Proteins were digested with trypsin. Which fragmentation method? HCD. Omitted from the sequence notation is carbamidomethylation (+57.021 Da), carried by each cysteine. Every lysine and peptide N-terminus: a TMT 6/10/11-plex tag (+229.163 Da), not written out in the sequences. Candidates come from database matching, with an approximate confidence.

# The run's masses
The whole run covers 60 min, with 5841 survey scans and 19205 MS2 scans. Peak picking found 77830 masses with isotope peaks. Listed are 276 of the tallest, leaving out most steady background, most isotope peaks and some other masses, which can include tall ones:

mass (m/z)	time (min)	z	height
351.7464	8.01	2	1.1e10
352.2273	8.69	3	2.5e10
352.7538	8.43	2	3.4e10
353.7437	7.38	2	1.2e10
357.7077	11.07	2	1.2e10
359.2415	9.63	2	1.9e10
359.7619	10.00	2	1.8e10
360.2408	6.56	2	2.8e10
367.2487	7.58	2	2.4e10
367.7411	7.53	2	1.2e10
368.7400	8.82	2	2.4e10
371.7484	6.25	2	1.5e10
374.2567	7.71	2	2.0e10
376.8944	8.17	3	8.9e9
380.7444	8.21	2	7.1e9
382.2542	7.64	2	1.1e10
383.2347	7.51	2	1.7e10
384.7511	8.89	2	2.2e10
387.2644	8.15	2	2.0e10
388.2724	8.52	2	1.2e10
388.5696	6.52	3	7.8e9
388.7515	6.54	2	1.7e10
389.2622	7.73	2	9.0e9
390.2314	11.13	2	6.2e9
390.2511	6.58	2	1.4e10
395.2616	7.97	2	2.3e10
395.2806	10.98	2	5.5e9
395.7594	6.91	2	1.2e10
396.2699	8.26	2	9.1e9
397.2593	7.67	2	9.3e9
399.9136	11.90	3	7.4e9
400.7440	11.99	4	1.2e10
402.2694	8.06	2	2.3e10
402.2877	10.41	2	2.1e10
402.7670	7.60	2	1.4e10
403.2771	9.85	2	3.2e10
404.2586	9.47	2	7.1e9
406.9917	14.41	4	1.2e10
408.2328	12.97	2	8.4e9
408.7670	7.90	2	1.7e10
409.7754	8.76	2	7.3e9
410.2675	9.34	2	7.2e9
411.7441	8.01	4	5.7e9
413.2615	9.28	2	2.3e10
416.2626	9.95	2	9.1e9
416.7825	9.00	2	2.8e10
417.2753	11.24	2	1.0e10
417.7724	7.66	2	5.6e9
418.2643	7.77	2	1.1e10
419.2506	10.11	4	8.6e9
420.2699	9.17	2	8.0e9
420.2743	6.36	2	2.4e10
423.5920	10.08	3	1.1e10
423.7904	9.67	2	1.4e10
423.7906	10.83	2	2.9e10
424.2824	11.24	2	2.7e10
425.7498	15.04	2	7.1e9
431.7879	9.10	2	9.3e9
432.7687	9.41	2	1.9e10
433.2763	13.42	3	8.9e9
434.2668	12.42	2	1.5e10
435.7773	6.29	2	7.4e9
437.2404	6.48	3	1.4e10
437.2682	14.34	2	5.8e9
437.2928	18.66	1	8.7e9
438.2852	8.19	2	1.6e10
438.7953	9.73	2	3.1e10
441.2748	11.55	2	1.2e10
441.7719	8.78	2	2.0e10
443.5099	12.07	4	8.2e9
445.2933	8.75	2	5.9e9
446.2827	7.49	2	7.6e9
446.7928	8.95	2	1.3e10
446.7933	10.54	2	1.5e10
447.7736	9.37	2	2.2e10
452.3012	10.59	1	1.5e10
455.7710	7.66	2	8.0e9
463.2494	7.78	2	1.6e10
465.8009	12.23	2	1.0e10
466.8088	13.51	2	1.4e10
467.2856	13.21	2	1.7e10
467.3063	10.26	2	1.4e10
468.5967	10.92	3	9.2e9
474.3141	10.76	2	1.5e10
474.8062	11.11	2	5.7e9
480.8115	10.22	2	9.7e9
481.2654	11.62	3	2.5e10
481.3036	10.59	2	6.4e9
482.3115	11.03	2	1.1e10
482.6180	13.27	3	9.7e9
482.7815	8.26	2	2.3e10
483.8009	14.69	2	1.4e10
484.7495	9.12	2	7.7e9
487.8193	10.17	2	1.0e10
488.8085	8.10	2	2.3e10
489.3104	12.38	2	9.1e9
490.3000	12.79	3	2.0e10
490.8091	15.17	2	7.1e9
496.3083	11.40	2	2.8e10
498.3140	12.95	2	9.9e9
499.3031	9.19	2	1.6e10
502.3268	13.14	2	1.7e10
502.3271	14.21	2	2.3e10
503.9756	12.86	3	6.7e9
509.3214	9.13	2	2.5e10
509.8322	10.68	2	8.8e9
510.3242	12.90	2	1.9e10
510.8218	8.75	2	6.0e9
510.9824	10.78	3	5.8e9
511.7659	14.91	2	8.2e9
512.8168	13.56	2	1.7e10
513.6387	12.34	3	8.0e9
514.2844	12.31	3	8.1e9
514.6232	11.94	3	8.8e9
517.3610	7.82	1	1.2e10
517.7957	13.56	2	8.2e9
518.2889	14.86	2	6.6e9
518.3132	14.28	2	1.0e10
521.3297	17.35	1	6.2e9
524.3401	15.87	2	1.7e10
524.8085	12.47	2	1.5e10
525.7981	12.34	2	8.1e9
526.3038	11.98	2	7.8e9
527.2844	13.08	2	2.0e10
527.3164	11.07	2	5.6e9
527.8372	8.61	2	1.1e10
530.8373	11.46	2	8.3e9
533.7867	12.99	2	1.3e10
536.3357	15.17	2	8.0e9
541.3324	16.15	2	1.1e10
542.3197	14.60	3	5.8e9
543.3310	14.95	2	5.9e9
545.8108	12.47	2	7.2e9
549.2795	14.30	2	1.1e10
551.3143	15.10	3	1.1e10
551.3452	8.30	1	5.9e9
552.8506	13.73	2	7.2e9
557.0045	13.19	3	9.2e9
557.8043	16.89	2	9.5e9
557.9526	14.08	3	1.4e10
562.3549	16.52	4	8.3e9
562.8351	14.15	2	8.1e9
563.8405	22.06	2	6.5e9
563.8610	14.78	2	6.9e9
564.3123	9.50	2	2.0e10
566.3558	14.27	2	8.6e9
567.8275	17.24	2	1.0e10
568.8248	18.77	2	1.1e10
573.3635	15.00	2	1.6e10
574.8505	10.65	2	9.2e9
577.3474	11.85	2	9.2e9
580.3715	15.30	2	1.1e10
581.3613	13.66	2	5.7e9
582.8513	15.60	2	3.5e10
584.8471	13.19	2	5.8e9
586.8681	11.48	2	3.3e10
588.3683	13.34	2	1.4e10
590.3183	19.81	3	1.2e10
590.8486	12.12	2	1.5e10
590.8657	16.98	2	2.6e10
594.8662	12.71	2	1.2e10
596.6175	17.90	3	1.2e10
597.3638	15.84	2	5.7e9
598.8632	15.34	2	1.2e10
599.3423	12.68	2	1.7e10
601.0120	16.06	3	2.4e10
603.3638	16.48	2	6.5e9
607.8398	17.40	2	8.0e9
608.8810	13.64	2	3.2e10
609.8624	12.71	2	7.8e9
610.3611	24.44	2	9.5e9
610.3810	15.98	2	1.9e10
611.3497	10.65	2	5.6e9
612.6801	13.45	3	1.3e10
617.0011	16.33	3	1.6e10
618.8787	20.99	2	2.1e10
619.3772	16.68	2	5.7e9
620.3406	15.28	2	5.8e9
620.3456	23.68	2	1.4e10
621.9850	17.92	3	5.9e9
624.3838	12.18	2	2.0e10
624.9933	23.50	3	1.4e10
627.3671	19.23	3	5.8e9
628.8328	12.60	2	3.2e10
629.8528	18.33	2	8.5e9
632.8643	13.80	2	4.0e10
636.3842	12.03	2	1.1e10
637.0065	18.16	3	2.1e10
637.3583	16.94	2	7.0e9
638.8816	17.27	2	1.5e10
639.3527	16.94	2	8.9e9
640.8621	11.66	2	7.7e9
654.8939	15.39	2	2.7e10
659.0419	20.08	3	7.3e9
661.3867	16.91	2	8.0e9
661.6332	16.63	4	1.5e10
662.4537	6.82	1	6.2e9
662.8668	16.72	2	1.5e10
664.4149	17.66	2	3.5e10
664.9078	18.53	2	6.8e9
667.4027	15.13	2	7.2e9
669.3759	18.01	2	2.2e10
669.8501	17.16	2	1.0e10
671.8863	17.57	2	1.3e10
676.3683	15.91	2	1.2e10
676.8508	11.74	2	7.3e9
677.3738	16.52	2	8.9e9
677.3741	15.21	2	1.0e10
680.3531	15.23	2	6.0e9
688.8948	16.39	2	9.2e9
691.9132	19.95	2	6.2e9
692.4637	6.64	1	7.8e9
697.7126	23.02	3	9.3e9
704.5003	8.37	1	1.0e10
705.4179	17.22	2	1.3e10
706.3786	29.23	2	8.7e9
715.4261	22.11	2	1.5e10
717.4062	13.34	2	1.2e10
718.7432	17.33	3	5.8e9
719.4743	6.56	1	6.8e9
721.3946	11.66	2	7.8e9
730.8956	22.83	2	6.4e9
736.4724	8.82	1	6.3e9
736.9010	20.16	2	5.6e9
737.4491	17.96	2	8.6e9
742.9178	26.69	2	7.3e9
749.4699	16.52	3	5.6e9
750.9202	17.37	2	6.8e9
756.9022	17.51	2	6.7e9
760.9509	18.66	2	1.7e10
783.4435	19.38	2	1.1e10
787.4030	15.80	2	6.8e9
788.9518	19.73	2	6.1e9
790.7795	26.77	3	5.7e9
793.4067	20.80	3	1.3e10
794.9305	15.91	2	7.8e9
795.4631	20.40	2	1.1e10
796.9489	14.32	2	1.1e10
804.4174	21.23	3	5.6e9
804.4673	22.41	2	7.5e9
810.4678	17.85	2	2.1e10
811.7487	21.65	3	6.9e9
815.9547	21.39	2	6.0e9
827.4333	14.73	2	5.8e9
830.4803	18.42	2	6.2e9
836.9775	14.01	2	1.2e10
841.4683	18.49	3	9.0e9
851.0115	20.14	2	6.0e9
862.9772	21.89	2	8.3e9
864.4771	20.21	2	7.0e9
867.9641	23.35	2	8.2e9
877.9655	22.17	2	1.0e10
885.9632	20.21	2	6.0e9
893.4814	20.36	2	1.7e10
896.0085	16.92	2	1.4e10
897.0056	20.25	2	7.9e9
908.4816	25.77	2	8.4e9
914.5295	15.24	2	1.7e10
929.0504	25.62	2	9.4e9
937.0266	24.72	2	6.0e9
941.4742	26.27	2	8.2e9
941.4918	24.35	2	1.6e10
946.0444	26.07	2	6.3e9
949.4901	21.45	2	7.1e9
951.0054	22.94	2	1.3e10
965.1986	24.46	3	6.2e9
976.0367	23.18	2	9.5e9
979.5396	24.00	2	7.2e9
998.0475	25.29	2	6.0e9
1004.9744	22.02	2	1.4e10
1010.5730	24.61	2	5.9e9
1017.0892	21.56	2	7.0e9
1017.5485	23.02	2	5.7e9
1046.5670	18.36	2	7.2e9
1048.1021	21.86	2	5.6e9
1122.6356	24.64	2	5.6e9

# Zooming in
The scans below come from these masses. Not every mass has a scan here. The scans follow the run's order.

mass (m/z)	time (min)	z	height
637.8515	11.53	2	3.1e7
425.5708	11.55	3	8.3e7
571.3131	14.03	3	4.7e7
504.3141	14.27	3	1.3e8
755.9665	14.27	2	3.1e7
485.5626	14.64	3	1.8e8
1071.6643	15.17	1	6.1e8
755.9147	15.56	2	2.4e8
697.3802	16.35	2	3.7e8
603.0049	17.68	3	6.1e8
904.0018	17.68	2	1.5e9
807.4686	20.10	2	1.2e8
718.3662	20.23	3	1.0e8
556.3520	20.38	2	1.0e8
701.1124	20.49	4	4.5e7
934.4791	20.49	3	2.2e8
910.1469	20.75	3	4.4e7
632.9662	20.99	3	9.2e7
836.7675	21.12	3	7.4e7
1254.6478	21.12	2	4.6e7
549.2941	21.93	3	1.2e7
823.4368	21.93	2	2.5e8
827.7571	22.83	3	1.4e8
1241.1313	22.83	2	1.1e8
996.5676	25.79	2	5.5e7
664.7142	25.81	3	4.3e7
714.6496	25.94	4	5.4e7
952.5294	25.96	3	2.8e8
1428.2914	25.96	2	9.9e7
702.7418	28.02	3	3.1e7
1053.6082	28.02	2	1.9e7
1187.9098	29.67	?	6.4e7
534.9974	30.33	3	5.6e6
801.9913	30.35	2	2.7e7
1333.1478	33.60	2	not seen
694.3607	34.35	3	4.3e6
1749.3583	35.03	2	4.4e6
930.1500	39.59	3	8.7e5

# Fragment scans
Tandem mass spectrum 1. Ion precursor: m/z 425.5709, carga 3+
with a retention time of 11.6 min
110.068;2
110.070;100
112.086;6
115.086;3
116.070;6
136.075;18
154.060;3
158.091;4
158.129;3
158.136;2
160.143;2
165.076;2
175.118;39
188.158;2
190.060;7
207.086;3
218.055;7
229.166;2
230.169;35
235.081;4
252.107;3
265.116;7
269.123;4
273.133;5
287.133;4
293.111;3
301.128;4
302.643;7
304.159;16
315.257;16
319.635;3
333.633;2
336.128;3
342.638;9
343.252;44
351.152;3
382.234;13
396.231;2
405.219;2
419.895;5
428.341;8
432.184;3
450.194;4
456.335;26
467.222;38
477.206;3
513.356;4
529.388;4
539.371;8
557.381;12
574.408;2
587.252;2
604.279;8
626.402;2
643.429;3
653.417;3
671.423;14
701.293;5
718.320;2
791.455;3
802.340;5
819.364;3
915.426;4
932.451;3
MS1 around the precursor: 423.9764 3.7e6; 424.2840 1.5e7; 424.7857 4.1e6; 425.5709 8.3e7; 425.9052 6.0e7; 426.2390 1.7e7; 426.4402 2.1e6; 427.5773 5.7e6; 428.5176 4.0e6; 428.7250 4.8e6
Proposed sequence: LLTNHYER (prob. 0.99)
Ions assigned: 175.118 y1 | 304.159 y2 | 467.222 y3 | 604.279 y4 | 302.643 y4^2+ | 718.320 y5 | 819.364 y6 | 932.451 y7 | 343.252 b1 | 456.335 b2 | 557.381 b3 | 671.423 b4 | 158.091 y1-NH3 | 287.133 y2-NH3 | 450.194 y3-NH3 | 587.252 y4-NH3 | 701.293 y5-NH3 | 351.152 y5-NH3^2+ | 802.340 y6-NH3 | 915.426 y7-NH3 | 539.371 b3-H2O | 653.417 b4-H2O | 791.455 b5-NH3 | 396.231 b5-NH3^2+ | 315.257 a1 | 428.341 a2 | 529.388 a3 | 643.429 a4 | 419.895 precursor-NH3^3+ | 252.107 int(NH) | 265.116 int(YE-CO) | 273.133 int(HY-CO) | 293.111 int(YE) | 301.128 int(HY) | 110.070 imm H | 112.086 imm R-NH3 | 136.075 imm Y | 230.169 intact tag

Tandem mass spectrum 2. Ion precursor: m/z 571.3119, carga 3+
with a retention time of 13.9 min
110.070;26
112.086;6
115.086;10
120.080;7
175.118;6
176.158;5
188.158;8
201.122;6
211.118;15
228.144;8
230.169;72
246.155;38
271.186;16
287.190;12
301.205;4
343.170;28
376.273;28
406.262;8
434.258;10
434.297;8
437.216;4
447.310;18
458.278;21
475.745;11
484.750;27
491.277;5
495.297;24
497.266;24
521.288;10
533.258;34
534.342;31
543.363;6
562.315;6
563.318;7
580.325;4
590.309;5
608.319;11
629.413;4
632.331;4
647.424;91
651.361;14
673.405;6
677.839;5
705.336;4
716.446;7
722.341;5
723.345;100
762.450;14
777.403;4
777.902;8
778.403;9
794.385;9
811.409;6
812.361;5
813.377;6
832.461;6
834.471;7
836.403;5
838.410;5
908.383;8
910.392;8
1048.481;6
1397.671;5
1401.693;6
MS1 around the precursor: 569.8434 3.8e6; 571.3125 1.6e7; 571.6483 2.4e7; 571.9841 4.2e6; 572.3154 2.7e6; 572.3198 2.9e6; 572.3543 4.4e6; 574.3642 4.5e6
Proposed sequence: GFSSDARDLSAK (prob. 0.99)
Ions assigned: 376.273 y1 | 447.310 y2 | 534.342 y3 | 647.424 y4 | 762.450 y5 | 495.297 y7^2+ | 287.190 b1 | 434.258 b2 | 521.288 b3 | 608.319 b4 | 723.345 b5 | 794.385 b6 | 475.745 b7^2+ | 533.258 b8^2+ | 629.413 y4-H2O | 590.309 b4-H2O | 705.336 b5-H2O | 1048.481 b8-NH3 | 406.262 a2 | 580.325 a4 | 201.122 int(LS) | 228.144 int(AR) | 343.170 int(DAR) | 112.086 imm R-NH3 | 120.080 imm F | 230.169 intact tag

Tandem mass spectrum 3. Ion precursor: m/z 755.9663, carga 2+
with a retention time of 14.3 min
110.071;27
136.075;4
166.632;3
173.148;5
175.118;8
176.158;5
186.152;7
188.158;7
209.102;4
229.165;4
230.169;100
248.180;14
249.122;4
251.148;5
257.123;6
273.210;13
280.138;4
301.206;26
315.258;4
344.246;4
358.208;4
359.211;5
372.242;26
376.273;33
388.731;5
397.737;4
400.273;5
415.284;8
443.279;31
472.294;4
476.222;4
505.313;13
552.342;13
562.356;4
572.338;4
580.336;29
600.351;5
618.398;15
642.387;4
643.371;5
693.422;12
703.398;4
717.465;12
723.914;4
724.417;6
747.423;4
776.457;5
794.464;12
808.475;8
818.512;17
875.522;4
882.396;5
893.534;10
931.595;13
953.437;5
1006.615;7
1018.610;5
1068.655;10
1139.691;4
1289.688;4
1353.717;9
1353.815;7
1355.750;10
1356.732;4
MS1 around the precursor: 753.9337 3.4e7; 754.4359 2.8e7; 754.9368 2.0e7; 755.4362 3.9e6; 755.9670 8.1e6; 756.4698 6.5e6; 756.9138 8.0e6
Proposed sequence: AAAHLTVIEK (prob. 0.99)
Ions assigned: 376.273 y1 | 505.313 y2 | 618.398 y3 | 717.465 y4 | 818.512 y5 | 931.595 y6 | 1068.655 y7 | 1139.691 y8 | 301.206 b1 | 372.242 b2 | 443.279 b3 | 580.336 b4 | 693.422 b5 | 794.464 b6 | 397.737 b6^2+ | 893.534 b7 | 1006.615 b8 | 776.457 b6-H2O | 388.731 b6-H2O^2+ | 875.522 b7-H2O | 273.210 a1 | 344.246 a2 | 415.284 a3 | 552.342 a4 | 209.102 int(AH) | 251.148 int(HL) | 280.138 int(AAH) | 110.071 imm H | 230.169 intact tag

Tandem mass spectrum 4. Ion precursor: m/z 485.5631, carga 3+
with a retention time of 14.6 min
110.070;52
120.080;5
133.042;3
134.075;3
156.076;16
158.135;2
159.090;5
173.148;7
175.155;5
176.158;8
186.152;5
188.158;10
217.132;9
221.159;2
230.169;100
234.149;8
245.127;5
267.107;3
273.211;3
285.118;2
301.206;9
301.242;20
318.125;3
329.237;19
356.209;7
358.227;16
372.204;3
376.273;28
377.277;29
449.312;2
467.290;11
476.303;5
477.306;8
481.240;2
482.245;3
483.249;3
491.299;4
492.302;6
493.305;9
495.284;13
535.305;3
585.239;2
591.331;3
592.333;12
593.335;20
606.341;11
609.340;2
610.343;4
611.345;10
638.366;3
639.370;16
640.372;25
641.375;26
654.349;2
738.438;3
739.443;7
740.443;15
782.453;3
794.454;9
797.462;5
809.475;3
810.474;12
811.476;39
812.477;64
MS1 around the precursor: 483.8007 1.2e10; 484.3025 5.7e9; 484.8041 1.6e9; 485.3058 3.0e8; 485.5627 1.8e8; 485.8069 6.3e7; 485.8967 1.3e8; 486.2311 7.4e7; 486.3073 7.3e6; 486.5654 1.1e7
Proposed sequence: AGHPFMWNEH (prob. 0.80)
Ions assigned: 156.076 y1 | 285.118 y2 | 585.239 y4 | 301.206 b1 | 358.227 b2 | 495.284 b3 | 592.333 b4 | 267.107 y2-H2O | 273.211 a1 | 467.290 a3 | 110.070 imm H | 120.080 imm F | 159.090 imm W | 230.169 intact tag

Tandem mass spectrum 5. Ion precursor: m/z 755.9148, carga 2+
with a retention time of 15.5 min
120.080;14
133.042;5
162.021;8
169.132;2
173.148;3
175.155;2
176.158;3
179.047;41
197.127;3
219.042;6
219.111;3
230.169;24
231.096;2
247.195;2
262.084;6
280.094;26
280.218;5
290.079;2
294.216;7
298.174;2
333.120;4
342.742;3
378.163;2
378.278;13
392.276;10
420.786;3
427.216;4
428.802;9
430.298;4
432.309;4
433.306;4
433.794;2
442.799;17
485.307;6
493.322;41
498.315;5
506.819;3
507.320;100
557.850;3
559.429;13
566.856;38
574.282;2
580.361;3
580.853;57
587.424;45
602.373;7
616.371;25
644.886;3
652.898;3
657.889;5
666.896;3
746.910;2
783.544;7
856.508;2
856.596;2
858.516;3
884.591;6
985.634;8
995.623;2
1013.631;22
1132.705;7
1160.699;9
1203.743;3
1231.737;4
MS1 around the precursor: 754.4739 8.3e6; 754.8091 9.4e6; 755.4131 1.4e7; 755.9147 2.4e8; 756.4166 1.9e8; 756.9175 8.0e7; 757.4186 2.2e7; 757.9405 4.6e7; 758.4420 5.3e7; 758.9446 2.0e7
Proposed sequence: KPVTEFATC (prob. 0.99)
Ions assigned: 179.047 y1 | 280.094 y2 | 587.424 b1 | 783.544 b3 | 884.591 b4 | 442.799 b4^2+ | 1013.631 b5 | 507.320 b5^2+ | 1160.699 b6 | 580.853 b6^2+ | 1231.737 b7 | 616.371 b7^2+ | 666.896 b8^2+ | 262.084 y2-H2O | 333.120 y3-H2O | 433.794 b4-H2O^2+ | 995.623 b5-H2O | 498.315 b5-H2O^2+ | 657.889 b8-H2O^2+ | 559.429 a1 | 856.596 a4 | 985.634 a5 | 1132.705 a6 | 1203.743 a7 | 746.910 precursor-H2O^2+ | 169.132 int(PV-CO) | 197.127 int(PV) | 219.111 int(FA) | 231.096 int(TE) | 298.174 int(PVT) | 378.163 int(TEF) | 427.216 int(PVTE) | 574.282 int(PVTEF) | 120.080 imm F | 133.042 imm C(cam) | 230.169 intact tag

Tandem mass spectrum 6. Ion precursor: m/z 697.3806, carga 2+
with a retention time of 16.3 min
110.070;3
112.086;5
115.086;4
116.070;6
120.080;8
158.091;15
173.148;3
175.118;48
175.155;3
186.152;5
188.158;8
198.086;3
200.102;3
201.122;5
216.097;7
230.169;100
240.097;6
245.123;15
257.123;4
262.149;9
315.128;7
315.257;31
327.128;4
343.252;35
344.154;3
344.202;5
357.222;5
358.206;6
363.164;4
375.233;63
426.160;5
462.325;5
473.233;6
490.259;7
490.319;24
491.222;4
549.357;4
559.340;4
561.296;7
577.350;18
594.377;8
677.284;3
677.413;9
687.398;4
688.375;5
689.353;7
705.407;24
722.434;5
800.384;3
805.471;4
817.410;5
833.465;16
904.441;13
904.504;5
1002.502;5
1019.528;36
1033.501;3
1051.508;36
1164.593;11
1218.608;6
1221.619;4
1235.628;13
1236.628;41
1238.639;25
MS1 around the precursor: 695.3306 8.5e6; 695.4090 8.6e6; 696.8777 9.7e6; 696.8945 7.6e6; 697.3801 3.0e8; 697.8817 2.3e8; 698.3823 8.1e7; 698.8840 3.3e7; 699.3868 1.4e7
Proposed sequence: IFSQQADLSR (prob. 0.99)
Ions assigned: 175.118 y1 | 262.149 y2 | 375.233 y3 | 490.259 y4 | 561.296 y5 | 689.353 y6 | 817.410 y7 | 904.441 y8 | 1051.508 y9 | 343.252 b1 | 490.319 b2 | 577.350 b3 | 705.407 b4 | 833.465 b5 | 904.504 b6 | 1019.528 b7 | 158.091 y1-NH3 | 245.123 y2-NH3 | 357.222 y3-H2O | 358.206 y3-NH3 | 473.233 y4-NH3 | 800.384 y7-NH3 | 1033.501 y9-H2O | 559.340 b3-H2O | 687.398 b4-H2O | 1002.502 b7-NH3 | 315.257 a1 | 462.325 a2 | 549.357 a3 | 677.413 a4 | 805.471 a5 | 688.375 precursor-H2O^2+ | 198.086 int(SQ-H2O) | 200.102 int(QA) | 201.122 int(LS) | 216.097 int(SQ) | 257.123 int(QQ) | 315.128 int(QAD) | 344.154 int(SQQ) | 363.164 int(FSQ) | 491.222 int(FSQQ) | 112.086 imm R-NH3 | 120.080 imm F | 230.169 intact tag

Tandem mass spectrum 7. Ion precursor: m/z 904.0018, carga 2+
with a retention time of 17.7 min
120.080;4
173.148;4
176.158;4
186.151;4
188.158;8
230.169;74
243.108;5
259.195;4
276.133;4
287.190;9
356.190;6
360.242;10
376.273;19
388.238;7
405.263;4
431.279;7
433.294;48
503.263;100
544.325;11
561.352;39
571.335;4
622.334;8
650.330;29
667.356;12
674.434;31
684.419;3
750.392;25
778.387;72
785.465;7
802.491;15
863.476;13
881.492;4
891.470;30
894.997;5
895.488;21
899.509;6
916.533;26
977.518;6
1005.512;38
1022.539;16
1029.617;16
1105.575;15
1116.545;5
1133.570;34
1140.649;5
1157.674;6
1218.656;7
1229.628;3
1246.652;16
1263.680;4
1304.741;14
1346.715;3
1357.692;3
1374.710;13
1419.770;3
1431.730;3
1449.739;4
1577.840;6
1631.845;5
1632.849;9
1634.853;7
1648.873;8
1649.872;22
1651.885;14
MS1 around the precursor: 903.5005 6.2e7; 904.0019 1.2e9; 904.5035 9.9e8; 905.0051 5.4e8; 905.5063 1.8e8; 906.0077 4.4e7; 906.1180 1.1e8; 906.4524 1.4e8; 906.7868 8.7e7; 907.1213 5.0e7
Proposed sequence: GTDFQLNQLQGK (prob. 0.99)
Ions assigned: 376.273 y1 | 433.294 y2 | 561.352 y3 | 674.434 y4 | 802.491 y5 | 916.533 y6 | 1029.617 y7 | 1157.674 y8 | 1304.741 y9 | 1419.770 y10 | 287.190 b1 | 388.238 b2 | 503.263 b3 | 650.330 b4 | 778.387 b5 | 891.470 b6 | 1005.512 b7 | 1133.570 b8 | 1246.652 b9 | 1374.710 b10 | 1431.730 b11 | 544.325 y3-NH3 | 785.465 y5-NH3 | 899.509 y6-NH3 | 1140.649 y8-NH3 | 1116.545 b8-NH3 | 1229.628 b9-NH3 | 1357.692 b10-NH3 | 259.195 a1 | 360.242 a2 | 622.334 a4 | 750.392 a5 | 863.476 a6 | 977.518 a7 | 1105.575 a8 | 1218.656 a9 | 1346.715 a10 | 894.997 precursor-H2O^2+ | 895.488 precursor-NH3^2+ | 243.108 int(NQ) | 276.133 int(FQ) | 356.190 int(QLN) | 120.080 imm F | 230.169 intact tag

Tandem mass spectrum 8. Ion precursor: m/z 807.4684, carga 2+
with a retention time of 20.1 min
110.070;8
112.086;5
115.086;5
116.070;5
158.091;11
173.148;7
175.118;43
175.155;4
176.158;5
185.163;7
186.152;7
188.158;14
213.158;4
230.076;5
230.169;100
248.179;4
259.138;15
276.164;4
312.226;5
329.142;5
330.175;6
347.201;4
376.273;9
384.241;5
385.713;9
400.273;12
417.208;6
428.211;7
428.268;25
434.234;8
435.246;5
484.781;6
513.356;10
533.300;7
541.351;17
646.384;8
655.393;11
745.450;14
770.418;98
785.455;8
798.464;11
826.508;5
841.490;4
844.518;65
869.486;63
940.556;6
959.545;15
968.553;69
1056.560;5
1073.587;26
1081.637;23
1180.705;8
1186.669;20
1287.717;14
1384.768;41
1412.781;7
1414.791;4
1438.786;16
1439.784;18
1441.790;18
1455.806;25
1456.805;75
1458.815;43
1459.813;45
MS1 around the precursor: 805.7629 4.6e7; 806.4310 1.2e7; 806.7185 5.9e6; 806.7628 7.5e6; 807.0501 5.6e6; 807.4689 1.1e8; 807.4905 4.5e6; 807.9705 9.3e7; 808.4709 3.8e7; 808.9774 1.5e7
Proposed sequence: PTLNDVVIVSATR (prob. 0.99)
Ions assigned: 175.118 y1 | 276.164 y2 | 347.201 y3 | 434.234 y4 | 533.300 y5 | 646.384 y6 | 745.450 y7 | 844.518 y8 | 959.545 y9 | 1073.587 y10 | 1186.669 y11 | 1287.717 y12 | 428.268 b2 | 541.351 b3 | 655.393 b4 | 770.418 b5 | 869.486 b6 | 968.553 b7 | 1081.637 b8 | 1180.705 b9 | 158.091 y1-NH3 | 259.138 y2-NH3 | 330.175 y3-NH3 | 417.208 y4-NH3 | 826.508 y8-H2O | 1056.560 y10-NH3 | 400.273 a2 | 513.356 a3 | 841.490 a6 | 940.556 a7 | 798.464 precursor-H2O^2+ | 185.163 int(VI-CO) | 213.158 int(VI) | 230.076 int(ND) | 312.226 int(VVI) | 329.142 int(NDV) | 428.211 int(NDVV) | 112.086 imm R-NH3 | 230.169 intact tag

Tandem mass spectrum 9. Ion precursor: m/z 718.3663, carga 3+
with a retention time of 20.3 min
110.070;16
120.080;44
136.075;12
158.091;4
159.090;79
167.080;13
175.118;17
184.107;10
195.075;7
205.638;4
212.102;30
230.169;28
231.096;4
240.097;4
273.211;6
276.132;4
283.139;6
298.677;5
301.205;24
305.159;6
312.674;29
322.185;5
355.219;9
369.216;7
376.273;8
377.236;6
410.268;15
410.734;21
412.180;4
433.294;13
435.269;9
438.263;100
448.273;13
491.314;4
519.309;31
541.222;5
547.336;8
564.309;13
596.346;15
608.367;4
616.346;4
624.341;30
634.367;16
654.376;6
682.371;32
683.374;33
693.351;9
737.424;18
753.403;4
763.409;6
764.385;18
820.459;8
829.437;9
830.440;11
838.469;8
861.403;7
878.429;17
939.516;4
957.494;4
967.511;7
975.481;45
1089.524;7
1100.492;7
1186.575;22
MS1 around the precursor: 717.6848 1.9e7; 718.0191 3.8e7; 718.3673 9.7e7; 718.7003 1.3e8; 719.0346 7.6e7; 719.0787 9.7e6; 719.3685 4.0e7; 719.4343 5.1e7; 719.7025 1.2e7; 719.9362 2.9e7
Proposed sequence: AHWLTEPNPNAEELFR (prob. 0.99)
Ions assigned: 175.118 y1 | 322.185 y2 | 435.269 y3 | 564.309 y4 | 693.351 y5 | 764.385 y6 | 878.429 y7 | 975.481 y8 | 1089.524 y9 | 1186.575 y10 | 301.205 b1 | 438.263 b2 | 624.341 b3 | 312.674 b3^2+ | 737.424 b4 | 369.216 b4^2+ | 838.469 b5 | 967.511 b6 | 158.091 y1-NH3 | 305.159 y2-NH3 | 861.403 y7-NH3 | 820.459 b5-H2O | 410.734 b5-H2O^2+ | 273.211 a1 | 410.268 a2 | 596.346 a3 | 939.516 a6 | 184.107 int(PN-CO) | 212.102 int(PN) | 231.096 int(TE) | 283.139 int(PNA) | 412.180 int(PNAE) | 541.222 int(PNAEE) | 110.070 imm H | 120.080 imm F | 159.090 imm W | 230.169 intact tag

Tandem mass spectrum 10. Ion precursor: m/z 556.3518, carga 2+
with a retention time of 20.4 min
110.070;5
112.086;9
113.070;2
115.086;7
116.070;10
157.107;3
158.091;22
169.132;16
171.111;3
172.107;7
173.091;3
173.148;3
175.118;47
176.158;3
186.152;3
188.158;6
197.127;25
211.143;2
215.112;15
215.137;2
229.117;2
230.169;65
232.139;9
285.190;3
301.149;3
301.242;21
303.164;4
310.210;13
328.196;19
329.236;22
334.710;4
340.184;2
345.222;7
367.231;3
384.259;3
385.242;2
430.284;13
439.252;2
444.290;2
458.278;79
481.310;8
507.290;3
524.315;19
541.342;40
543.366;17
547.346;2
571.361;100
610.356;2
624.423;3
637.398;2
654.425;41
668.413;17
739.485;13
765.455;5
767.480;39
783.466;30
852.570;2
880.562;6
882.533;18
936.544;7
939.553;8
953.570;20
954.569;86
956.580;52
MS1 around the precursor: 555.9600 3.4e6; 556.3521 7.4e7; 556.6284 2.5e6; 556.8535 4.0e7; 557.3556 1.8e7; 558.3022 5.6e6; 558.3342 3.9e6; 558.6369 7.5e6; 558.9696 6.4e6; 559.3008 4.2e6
Proposed sequence: VEIPVLGR (prob. 0.99)
Ions assigned: 175.118 y1 | 232.139 y2 | 345.222 y3 | 444.290 y4 | 541.342 y5 | 654.425 y6 | 783.466 y7 | 329.236 b1 | 458.278 b2 | 571.361 b3 | 668.413 b4 | 767.480 b5 | 880.562 b6 | 157.107 y1-H2O | 158.091 y1-NH3 | 215.112 y2-NH3 | 328.196 y3-NH3 | 524.315 y5-NH3 | 637.398 y6-NH3 | 765.455 y7-H2O | 301.242 a1 | 430.284 a2 | 543.366 a3 | 739.485 a5 | 852.570 a6 | 547.346 precursor-H2O^2+ | 169.132 int(PV-CO) | 171.111 int(LG) | 197.127 int(PV) | 211.143 int(IP) | 310.210 int(IPV) | 340.184 int(EIP) | 367.231 int(PVLG) | 439.252 int(EIPV) | 112.086 imm R-NH3 | 230.169 intact tag

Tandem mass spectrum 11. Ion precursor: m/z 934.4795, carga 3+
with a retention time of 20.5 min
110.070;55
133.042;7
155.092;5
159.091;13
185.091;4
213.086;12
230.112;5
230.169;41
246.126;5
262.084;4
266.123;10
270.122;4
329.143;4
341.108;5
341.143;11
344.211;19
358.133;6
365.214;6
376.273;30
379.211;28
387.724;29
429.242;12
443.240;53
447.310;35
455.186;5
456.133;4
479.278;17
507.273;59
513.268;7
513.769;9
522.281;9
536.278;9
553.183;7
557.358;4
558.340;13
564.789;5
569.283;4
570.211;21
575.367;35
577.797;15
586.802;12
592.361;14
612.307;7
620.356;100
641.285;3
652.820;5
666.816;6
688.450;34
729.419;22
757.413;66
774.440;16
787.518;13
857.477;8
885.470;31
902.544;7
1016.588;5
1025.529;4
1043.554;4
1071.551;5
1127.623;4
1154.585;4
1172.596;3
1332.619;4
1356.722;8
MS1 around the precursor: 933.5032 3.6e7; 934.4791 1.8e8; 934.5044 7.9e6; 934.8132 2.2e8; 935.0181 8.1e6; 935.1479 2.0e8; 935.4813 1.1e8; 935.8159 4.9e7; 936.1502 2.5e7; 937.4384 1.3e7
Proposed sequence: NYLHQWTCLPDQNDVIQAK (prob. 0.99)
Ions assigned: 376.273 y1 | 447.310 y2 | 575.367 y3 | 688.450 y4 | 787.518 y5 | 902.544 y6 | 1016.588 y7 | 1356.722 y10 | 344.211 b1 | 507.273 b2 | 620.356 b3 | 757.413 b4 | 379.211 b4^2+ | 885.470 b5 | 443.240 b5^2+ | 1071.551 b6 | 536.278 b6^2+ | 1172.596 b7 | 586.802 b7^2+ | 1332.619 b8 | 666.816 b8^2+ | 557.358 y3-H2O | 558.340 y3-NH3 | 1127.623 y8-NH3 | 1154.585 b7-H2O | 577.797 b7-H2O^2+ | 479.278 a2 | 592.361 a3 | 729.419 a4 | 857.477 a5 | 1043.554 a6 | 185.091 int(PD-CO) | 213.086 int(PD) | 262.084 int(TC) | 266.123 int(HQ) | 329.143 int(NDV) | 341.143 int(PDQ) | 358.133 int(DQN) | 455.186 int(PDQN) | 570.211 int(PDQND) | 110.070 imm H | 133.042 imm C(cam) | 159.091 imm W | 230.169 intact tag

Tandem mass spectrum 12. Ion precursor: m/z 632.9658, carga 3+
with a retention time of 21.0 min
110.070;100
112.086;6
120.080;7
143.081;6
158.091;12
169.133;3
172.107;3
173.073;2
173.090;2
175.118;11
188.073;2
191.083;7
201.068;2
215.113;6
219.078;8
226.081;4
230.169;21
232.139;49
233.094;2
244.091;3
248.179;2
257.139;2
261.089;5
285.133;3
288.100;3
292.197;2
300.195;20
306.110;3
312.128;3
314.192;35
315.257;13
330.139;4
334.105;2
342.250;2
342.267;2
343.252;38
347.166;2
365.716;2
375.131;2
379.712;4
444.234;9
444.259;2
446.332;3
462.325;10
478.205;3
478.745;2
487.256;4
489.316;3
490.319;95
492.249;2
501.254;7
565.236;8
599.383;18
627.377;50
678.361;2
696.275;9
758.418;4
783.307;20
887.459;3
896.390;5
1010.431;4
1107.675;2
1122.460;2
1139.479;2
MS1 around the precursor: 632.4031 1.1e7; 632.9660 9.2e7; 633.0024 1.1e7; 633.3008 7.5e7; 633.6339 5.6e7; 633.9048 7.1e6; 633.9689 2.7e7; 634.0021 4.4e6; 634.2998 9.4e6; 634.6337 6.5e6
Proposed sequence: IFHMENLSMSMDGR (prob. 0.99)
Ions assigned: 175.118 y1 | 232.139 y2 | 347.166 y3 | 478.205 y4 | 565.236 y5 | 696.275 y6 | 783.307 y7 | 896.390 y8 | 1010.431 y9 | 1139.479 y10 | 343.252 b1 | 490.319 b2 | 627.377 b3 | 314.192 b3^2+ | 758.418 b4 | 379.712 b4^2+ | 887.459 b5 | 444.234 b5^2+ | 501.254 b6^2+ | 158.091 y1-NH3 | 215.113 y2-NH3 | 330.139 y3-NH3 | 492.249 b6-H2O^2+ | 315.257 a1 | 462.325 a2 | 599.383 a3 | 191.083 int(SM-CO) | 201.068 int(SM-H2O) | 219.078 int(SM) | 226.081 int(EN-H2O) | 233.094 int(ME-CO) | 244.091 int(EN) | 257.139 int(FH-CO) | 261.089 int(ME) | 285.133 int(FH) | 288.100 int(SMS-H2O) | 306.110 int(SMS) | 334.105 int(SMD) | 375.131 int(MEN) | 110.070 imm H | 112.086 imm R-NH3 | 120.080 imm F | 230.169 intact tag

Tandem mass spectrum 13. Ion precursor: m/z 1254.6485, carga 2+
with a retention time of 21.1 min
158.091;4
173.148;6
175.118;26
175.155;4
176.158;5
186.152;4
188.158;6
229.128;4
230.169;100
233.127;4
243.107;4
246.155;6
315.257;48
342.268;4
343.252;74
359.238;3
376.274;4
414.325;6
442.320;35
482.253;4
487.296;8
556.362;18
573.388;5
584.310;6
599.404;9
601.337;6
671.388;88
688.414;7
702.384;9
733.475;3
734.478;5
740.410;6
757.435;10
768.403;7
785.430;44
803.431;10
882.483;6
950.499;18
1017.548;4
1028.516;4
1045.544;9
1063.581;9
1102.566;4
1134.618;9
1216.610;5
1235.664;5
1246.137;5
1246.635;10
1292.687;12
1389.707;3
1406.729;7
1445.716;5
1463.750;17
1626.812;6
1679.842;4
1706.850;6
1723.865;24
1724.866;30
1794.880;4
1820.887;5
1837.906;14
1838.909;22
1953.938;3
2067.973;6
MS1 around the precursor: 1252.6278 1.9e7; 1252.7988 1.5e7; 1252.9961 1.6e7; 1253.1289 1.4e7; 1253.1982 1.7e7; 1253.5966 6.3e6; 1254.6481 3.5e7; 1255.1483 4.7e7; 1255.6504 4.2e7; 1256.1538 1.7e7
Proposed sequence: IVNDNPYGNGTAIFTTNGAIAR (prob. 0.99)
Ions assigned: 175.118 y1 | 246.155 y2 | 359.238 y3 | 487.296 y5 | 601.337 y6 | 702.384 y7 | 803.431 y8 | 950.499 y9 | 1063.581 y10 | 1134.618 y11 | 1235.664 y12 | 1292.687 y13 | 1406.729 y14 | 1463.750 y15 | 1626.812 y16 | 1723.865 y17 | 1837.906 y18 | 343.252 b1 | 442.320 b2 | 556.362 b3 | 671.388 b4 | 785.430 b5 | 882.483 b6 | 1045.544 b7 | 1102.566 b8 | 1216.610 b9 | 1445.716 b12 | 158.091 y1-NH3 | 229.128 y2-NH3 | 584.310 y6-NH3 | 1389.707 y14-NH3 | 1706.850 y17-NH3 | 1820.887 y18-NH3 | 768.403 b5-NH3 | 1028.516 b7-NH3 | 315.257 a1 | 414.325 a2 | 757.435 a5 | 1017.548 a7 | 1246.137 precursor-NH3^2+ | 243.107 int(NGA) | 230.169 intact tag | 1246.635 precursor-NH3^2+ M+1 | 1724.866 y17 M+1 | 1838.909 y18 M+1

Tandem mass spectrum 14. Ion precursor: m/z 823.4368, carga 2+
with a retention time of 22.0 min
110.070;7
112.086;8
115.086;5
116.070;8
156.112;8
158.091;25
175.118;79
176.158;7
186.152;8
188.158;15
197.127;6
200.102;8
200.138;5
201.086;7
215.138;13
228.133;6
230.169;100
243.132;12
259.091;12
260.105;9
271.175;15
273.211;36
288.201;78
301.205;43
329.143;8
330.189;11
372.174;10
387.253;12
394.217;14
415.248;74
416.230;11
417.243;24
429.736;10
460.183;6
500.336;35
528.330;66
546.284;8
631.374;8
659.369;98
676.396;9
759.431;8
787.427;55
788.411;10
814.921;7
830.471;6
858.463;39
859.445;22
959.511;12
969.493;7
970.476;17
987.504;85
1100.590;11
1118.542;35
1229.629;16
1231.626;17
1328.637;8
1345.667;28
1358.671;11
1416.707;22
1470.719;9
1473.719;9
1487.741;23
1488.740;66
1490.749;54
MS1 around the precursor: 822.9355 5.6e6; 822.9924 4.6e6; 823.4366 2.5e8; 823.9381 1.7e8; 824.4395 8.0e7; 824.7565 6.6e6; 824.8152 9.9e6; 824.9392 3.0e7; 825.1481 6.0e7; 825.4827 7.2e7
Proposed sequence: ANLMQAEIEELR (prob. 0.99)
Ions assigned: 175.118 y1 | 288.201 y2 | 417.243 y3 | 546.284 y4 | 788.411 y6 | 859.445 y7 | 1118.542 y9 | 1231.626 y10 | 1345.667 y11 | 301.205 b1 | 415.248 b2 | 528.330 b3 | 659.369 b4 | 787.427 b5 | 858.463 b6 | 987.504 b7 | 1100.590 b8 | 1229.629 b9 | 1358.671 b10 | 158.091 y1-NH3 | 271.175 y2-NH3 | 1328.637 y11-NH3 | 969.493 b7-H2O | 970.476 b7-NH3 | 273.211 a1 | 387.253 a2 | 500.336 a3 | 631.374 a4 | 759.431 a5 | 830.471 a6 | 959.511 a7 | 814.921 precursor-NH3^2+ | 200.102 int(QA) | 200.138 int(NL-CO) | 201.086 int(AE) | 215.138 int(EI-CO) | 228.133 int(NL) | 243.132 int(EI) | 259.091 int(EE) | 260.105 int(MQ) | 329.143 int(QAE) | 372.174 int(EIE) | 460.183 int(MQAE) | 112.086 imm R-NH3 | 230.169 intact tag

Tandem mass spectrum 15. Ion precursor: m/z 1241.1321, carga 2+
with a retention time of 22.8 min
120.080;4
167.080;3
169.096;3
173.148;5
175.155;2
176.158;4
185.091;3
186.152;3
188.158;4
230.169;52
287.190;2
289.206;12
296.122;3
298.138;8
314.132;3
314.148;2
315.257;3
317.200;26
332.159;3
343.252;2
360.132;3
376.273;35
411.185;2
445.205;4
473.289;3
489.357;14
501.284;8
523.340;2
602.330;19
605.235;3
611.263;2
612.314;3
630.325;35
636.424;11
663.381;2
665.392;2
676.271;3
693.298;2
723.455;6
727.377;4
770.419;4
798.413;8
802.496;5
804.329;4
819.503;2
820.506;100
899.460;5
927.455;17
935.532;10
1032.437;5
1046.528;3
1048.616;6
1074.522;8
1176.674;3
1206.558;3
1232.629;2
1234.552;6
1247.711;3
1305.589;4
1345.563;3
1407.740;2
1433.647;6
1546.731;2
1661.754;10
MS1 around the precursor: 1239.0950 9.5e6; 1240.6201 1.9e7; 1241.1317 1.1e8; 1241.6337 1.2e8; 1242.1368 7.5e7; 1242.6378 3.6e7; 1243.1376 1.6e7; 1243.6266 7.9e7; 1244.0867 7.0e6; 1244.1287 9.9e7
Proposed sequence: SPSEPAEFCAQLDPSFIK (prob. 0.99)
Ions assigned: 376.273 y1 | 489.357 y2 | 636.424 y3 | 723.455 y4 | 820.506 y5 | 935.532 y6 | 1048.616 y7 | 1176.674 y8 | 1247.711 y9 | 1407.740 y10 | 317.200 b1 | 501.284 b3 | 630.325 b4 | 727.377 b5 | 798.413 b6 | 927.455 b7 | 1074.522 b8 | 1234.552 b9 | 1305.589 b10 | 1433.647 b11 | 1546.731 b12 | 1661.754 b13 | 802.496 y5-H2O | 612.314 b4-H2O | 289.206 a1 | 473.289 a3 | 602.330 a4 | 770.419 a6 | 899.460 a7 | 1046.528 a8 | 1206.558 a9 | 1232.629 precursor-NH3^2+ | 167.080 int(PS-H2O) | 169.096 int(PA) | 185.091 int(PS) | 296.122 int(PSE-H2O) | 298.138 int(EPA) | 314.132 int(PSE) | 314.148 int(PSF-H2O) | 332.159 int(PSF) | 360.132 int(CAQ) | 411.185 int(PSEP) | 445.205 int(PAEF) | 605.235 int(PAEFC) | 611.263 int(PSEPAE) | 676.271 int(PAEFCA) | 120.080 imm F | 230.169 intact tag

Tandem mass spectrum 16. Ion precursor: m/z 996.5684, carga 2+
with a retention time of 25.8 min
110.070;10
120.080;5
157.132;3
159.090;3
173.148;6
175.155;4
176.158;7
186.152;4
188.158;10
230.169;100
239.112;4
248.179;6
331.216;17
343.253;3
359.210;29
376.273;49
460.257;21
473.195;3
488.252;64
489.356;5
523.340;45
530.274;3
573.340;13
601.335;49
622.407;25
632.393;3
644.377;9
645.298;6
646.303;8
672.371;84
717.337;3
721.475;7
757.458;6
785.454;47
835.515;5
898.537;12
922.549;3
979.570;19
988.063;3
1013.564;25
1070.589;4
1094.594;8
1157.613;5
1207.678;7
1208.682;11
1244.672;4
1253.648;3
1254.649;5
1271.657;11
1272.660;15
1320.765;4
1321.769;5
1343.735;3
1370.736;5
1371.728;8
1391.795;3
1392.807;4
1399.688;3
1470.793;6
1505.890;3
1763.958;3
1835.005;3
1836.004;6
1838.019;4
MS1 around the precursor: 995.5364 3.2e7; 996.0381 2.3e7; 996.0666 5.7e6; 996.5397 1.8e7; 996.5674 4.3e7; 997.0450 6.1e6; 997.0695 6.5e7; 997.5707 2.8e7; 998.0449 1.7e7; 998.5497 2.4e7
Proposed sequence: EELALLDGSNVVFK (prob. 0.99)
Ions assigned: 376.273 y1 | 523.340 y2 | 622.407 y3 | 721.475 y4 | 835.515 y5 | 922.549 y6 | 979.570 y7 | 1094.594 y8 | 1207.678 y9 | 1320.765 y10 | 1391.795 y11 | 359.210 b1 | 488.252 b2 | 601.335 b3 | 672.371 b4 | 785.454 b5 | 898.537 b6 | 1013.564 b7 | 1070.589 b8 | 1157.613 b9 | 1271.657 b10 | 1370.736 b11 | 1253.648 b10-H2O | 331.216 a1 | 460.257 a2 | 573.340 a3 | 644.377 a4 | 757.458 a5 | 120.080 imm F | 230.169 intact tag | 1272.660 b10 M+1 | 1321.769 y10 M+1 | 1371.728 b11 M+1 | 1392.807 y11 M+1

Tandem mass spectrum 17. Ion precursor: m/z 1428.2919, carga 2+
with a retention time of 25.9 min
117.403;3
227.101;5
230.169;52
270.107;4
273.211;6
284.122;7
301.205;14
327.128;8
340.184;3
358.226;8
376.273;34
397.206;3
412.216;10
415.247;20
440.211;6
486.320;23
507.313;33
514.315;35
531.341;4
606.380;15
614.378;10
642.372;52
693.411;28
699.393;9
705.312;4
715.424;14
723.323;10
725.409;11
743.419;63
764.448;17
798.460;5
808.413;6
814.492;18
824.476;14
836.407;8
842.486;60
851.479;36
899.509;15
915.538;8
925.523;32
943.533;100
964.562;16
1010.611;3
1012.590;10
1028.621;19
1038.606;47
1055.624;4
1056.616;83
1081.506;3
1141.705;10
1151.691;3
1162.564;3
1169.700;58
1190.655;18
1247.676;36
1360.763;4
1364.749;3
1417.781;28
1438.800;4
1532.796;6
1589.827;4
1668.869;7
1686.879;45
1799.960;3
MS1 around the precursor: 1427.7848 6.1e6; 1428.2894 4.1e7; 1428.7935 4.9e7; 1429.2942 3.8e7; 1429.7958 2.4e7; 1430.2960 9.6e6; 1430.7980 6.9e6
Proposed sequence: AGGVQTVTLIPGDGIGPEISASVMK (prob. 0.99)
Ions assigned: 376.273 y1 | 507.313 y2 | 606.380 y3 | 693.411 y4 | 764.448 y5 | 851.479 y6 | 964.562 y7 | 1190.655 y9 | 1247.676 y10 | 1360.763 y11 | 1417.781 y12 | 1532.796 y13 | 1589.827 y14 | 1686.879 y15 | 1799.960 y16 | 301.205 b1 | 358.226 b2 | 415.247 b3 | 514.315 b4 | 642.372 b5 | 743.419 b6 | 842.486 b7 | 943.533 b8 | 1056.616 b9 | 1169.700 b10 | 1438.800 b13 | 1668.869 y15-H2O | 725.409 b6-H2O | 824.476 b7-H2O | 925.523 b8-H2O | 1038.606 b9-H2O | 1151.691 b10-H2O | 273.211 a1 | 486.320 a4 | 614.378 a5 | 715.424 a6 | 814.492 a7 | 915.538 a8 | 1028.621 a9 | 1141.705 a10 | 227.101 int(PE) | 270.107 int(PGD) | 284.122 int(GPE) | 327.128 int(PGDG) | 340.184 int(PEI) | 397.206 int(IGPE) | 440.211 int(PGDGI) | 230.169 intact tag

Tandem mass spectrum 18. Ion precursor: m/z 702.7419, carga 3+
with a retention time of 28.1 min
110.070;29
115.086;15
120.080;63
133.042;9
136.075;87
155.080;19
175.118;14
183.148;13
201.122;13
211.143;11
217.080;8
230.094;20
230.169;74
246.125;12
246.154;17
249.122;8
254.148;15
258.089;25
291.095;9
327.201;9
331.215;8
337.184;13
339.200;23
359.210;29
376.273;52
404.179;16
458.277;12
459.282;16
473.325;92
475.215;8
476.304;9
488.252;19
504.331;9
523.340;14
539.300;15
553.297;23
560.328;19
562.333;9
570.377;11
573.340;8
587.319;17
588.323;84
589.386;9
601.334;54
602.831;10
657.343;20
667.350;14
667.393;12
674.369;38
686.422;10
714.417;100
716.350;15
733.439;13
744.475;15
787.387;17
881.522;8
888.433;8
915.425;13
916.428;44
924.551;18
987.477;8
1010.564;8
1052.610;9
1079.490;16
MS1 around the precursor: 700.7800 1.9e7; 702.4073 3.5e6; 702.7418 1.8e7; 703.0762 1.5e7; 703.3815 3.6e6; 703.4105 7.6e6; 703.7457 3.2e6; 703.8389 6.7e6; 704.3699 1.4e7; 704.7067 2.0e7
Proposed sequence: EELIPLQFYGTLPK (prob. 0.99)
Ions assigned: 376.273 y1 | 473.325 y2 | 744.475 y5 | 359.210 b1 | 488.252 b2 | 601.334 b3 | 714.417 b4 | 924.551 b6 | 1052.610 b7 | 331.215 a1 | 573.340 a3 | 686.422 a4 | 339.200 int(PLQ) | 120.080 imm F | 136.075 imm Y | 230.169 intact tag

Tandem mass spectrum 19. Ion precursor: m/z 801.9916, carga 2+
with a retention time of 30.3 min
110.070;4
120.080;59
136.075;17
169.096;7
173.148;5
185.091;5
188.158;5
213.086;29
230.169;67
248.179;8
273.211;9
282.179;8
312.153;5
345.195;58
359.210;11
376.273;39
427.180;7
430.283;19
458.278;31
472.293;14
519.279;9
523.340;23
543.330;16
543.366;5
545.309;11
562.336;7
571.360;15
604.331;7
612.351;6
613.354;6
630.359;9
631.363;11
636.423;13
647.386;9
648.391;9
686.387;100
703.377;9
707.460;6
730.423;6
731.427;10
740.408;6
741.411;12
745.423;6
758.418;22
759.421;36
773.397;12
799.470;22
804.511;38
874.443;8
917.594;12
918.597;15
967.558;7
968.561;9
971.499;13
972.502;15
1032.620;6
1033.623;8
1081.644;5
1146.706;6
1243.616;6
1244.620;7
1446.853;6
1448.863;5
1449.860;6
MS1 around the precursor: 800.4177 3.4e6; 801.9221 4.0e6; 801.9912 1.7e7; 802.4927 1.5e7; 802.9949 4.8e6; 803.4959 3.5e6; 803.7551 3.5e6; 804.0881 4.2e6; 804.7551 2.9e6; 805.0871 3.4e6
Proposed sequence: DIIDLPALFK (prob. 0.99)
Ions assigned: 376.273 y1 | 523.340 y2 | 636.423 y3 | 707.460 y4 | 804.511 y5 | 917.594 y6 | 1032.620 y7 | 345.195 b1 | 458.278 b2 | 571.360 b3 | 686.387 b4 | 799.470 b5 | 967.558 b7 | 430.283 a2 | 543.366 a3 | 169.096 int(PA) | 282.179 int(LPA) | 120.080 imm F | 230.169 intact tag

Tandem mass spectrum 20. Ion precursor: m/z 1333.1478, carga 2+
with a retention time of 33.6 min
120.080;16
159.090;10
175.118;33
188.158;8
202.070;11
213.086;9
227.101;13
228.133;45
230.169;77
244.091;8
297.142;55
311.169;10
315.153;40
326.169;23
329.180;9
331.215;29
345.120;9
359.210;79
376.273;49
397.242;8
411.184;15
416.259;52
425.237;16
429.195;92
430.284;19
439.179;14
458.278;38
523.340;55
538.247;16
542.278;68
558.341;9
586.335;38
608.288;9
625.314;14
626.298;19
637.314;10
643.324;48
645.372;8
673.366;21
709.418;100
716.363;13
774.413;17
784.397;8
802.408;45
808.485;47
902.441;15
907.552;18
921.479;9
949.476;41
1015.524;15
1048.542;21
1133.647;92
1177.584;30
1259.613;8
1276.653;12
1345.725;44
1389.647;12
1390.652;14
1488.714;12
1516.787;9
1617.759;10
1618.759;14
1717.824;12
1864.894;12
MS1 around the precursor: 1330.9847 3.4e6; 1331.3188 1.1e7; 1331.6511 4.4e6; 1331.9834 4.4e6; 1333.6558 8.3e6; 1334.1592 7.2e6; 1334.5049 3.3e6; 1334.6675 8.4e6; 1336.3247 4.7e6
Proposed sequence: EVQSEFVEVMNEIWANDQIR (prob. 0.99)
Ions assigned: 175.118 y1 | 416.259 y3 | 716.363 y6 | 902.441 y7 | 1015.524 y8 | 1389.647 y11 | 1488.714 y12 | 1617.759 y13 | 359.210 b1 | 458.278 b2 | 586.335 b3 | 673.366 b4 | 802.408 b5 | 949.476 b6 | 1048.542 b7 | 1177.584 b8 | 1276.653 b9 | 784.397 b5-H2O | 331.215 a1 | 430.284 a2 | 558.341 a3 | 645.372 a4 | 774.413 a5 | 921.479 a6 | 120.080 imm F | 159.090 imm W | 230.169 intact tag | 1390.652 y11 M+1 | 1618.759 y13 M+1

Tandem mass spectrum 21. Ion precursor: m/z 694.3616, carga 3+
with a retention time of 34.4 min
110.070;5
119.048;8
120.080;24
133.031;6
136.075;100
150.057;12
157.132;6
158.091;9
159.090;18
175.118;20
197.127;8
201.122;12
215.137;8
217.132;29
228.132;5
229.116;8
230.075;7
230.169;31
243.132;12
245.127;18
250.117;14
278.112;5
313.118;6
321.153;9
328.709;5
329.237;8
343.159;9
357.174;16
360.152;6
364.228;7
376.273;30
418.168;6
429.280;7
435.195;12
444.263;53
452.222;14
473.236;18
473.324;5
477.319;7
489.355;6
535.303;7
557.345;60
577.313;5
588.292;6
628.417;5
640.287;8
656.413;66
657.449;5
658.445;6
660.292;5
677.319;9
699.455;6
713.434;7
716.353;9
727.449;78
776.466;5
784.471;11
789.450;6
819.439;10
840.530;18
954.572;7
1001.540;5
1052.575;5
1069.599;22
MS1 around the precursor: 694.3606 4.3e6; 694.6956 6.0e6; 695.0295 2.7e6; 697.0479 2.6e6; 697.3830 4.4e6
Proposed sequence: VDIVAINDPFIDLNYM (prob. 0.99)
Ions assigned: 150.057 y1 | 313.118 y2 | 329.237 b1 | 444.263 b2 | 557.345 b3 | 656.413 b4 | 727.449 b5 | 840.530 b6 | 954.572 b7 | 1069.599 b8 | 1052.575 b8-NH3 | 628.417 a4 | 699.455 a5 | 201.122 int(DI-CO) | 217.132 int(PF-CO) | 228.132 int(IN) | 229.116 int(DI) | 230.075 int(ND) | 245.127 int(PF) | 250.117 int(NY-CO) | 278.112 int(NY) | 343.159 int(IND) | 360.152 int(DPF) | 473.236 int(DPFI) | 120.080 imm F | 136.075 imm Y | 230.169 intact tag

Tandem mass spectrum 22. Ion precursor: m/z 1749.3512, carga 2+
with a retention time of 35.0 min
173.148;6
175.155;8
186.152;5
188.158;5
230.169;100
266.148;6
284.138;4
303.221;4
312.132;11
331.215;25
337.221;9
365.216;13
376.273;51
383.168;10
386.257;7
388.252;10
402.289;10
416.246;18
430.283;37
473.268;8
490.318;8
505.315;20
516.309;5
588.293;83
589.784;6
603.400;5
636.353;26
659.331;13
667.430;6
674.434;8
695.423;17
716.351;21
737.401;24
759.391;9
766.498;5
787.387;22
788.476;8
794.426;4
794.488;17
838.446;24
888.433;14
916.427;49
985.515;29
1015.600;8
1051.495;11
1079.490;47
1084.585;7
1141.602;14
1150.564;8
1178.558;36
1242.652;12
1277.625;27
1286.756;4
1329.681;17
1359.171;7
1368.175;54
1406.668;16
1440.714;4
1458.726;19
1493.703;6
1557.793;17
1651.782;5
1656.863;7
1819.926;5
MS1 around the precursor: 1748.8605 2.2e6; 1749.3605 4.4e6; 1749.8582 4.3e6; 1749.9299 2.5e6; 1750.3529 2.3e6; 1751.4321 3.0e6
Proposed sequence: unknown

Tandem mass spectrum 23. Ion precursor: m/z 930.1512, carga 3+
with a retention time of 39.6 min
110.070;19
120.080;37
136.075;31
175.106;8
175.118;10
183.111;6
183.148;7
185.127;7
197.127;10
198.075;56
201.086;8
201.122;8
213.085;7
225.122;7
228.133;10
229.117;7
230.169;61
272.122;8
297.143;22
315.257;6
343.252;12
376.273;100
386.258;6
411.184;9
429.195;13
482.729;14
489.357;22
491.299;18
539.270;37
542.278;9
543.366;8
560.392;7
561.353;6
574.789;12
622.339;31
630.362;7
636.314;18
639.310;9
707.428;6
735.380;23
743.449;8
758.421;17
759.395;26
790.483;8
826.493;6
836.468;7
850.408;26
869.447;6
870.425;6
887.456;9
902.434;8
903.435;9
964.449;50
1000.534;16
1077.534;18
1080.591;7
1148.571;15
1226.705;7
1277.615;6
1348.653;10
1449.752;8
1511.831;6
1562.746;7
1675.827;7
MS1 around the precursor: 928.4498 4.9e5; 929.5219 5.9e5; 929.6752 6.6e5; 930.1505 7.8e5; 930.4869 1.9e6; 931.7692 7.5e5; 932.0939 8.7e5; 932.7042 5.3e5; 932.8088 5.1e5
Proposed sequence: ADGYVDNLAEAVDLLLQHMDK (prob. 0.99)
Ions assigned: 376.273 y1 | 491.299 y2 | 622.339 y3 | 759.395 y4 | 887.456 y5 | 1000.534 y6 | 1226.705 y8 | 1511.831 y11 | 636.314 b4 | 735.380 b5 | 850.408 b6 | 964.449 b7 | 1077.534 b8 | 1148.571 b9 | 1277.615 b10 | 1348.653 b11 | 1562.746 b13 | 1675.827 b14 | 869.447 y5-H2O | 870.425 y5-NH3 | 185.127 int(LA) | 201.086 int(AE) | 201.122 int(DL-CO) | 228.133 int(NL) | 229.117 int(DL) | 272.122 int(AEA) | 110.070 imm H | 136.075 imm Y | 230.169 intact tag

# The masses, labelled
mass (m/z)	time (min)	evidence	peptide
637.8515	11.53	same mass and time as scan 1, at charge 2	LLTNHYER
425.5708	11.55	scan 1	LLTNHYER
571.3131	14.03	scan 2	GFSSDARDLSAK
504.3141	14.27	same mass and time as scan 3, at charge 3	AAAHLTVIEK
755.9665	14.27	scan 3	AAAHLTVIEK
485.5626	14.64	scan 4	AGHPFMWNEH (uncertain)
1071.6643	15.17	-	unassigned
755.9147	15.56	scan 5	KPVTEFATC
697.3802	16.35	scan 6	IFSQQADLSR
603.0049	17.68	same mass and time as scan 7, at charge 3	GTDFQLNQLQGK
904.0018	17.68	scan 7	GTDFQLNQLQGK
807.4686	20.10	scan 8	PTLNDVVIVSATR
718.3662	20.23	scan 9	AHWLTEPNPNAEELFR
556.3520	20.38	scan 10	VEIPVLGR
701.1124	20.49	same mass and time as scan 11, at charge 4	NYLHQWTCLPDQNDVIQAK
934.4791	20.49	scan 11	NYLHQWTCLPDQNDVIQAK
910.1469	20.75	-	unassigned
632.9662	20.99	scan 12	IFHMENLSMSMDGR
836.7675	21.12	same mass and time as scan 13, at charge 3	IVNDNPYGNGTAIFTTNGAIAR
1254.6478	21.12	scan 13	IVNDNPYGNGTAIFTTNGAIAR
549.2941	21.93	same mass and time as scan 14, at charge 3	ANLMQAEIEELR
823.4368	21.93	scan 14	ANLMQAEIEELR
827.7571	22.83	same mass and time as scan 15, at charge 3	SPSEPAEFCAQLDPSFIK
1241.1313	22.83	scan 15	SPSEPAEFCAQLDPSFIK
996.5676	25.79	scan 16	EELALLDGSNVVFK
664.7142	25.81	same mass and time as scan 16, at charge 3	EELALLDGSNVVFK
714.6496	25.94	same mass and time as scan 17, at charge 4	AGGVQTVTLIPGDGIGPEISASVMK
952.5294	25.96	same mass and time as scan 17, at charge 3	AGGVQTVTLIPGDGIGPEISASVMK
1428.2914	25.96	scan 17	AGGVQTVTLIPGDGIGPEISASVMK
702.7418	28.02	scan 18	EELIPLQFYGTLPK
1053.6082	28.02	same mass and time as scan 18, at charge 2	EELIPLQFYGTLPK
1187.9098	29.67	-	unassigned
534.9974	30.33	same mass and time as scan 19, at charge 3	DIIDLPALFK
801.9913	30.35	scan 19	DIIDLPALFK
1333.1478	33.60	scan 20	EVQSEFVEVMNEIWANDQIR
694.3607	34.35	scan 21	VDIVAINDPFIDLNYM
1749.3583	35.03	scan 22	unassigned
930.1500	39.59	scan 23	ADGYVDNLAEAVDLLLQHMDK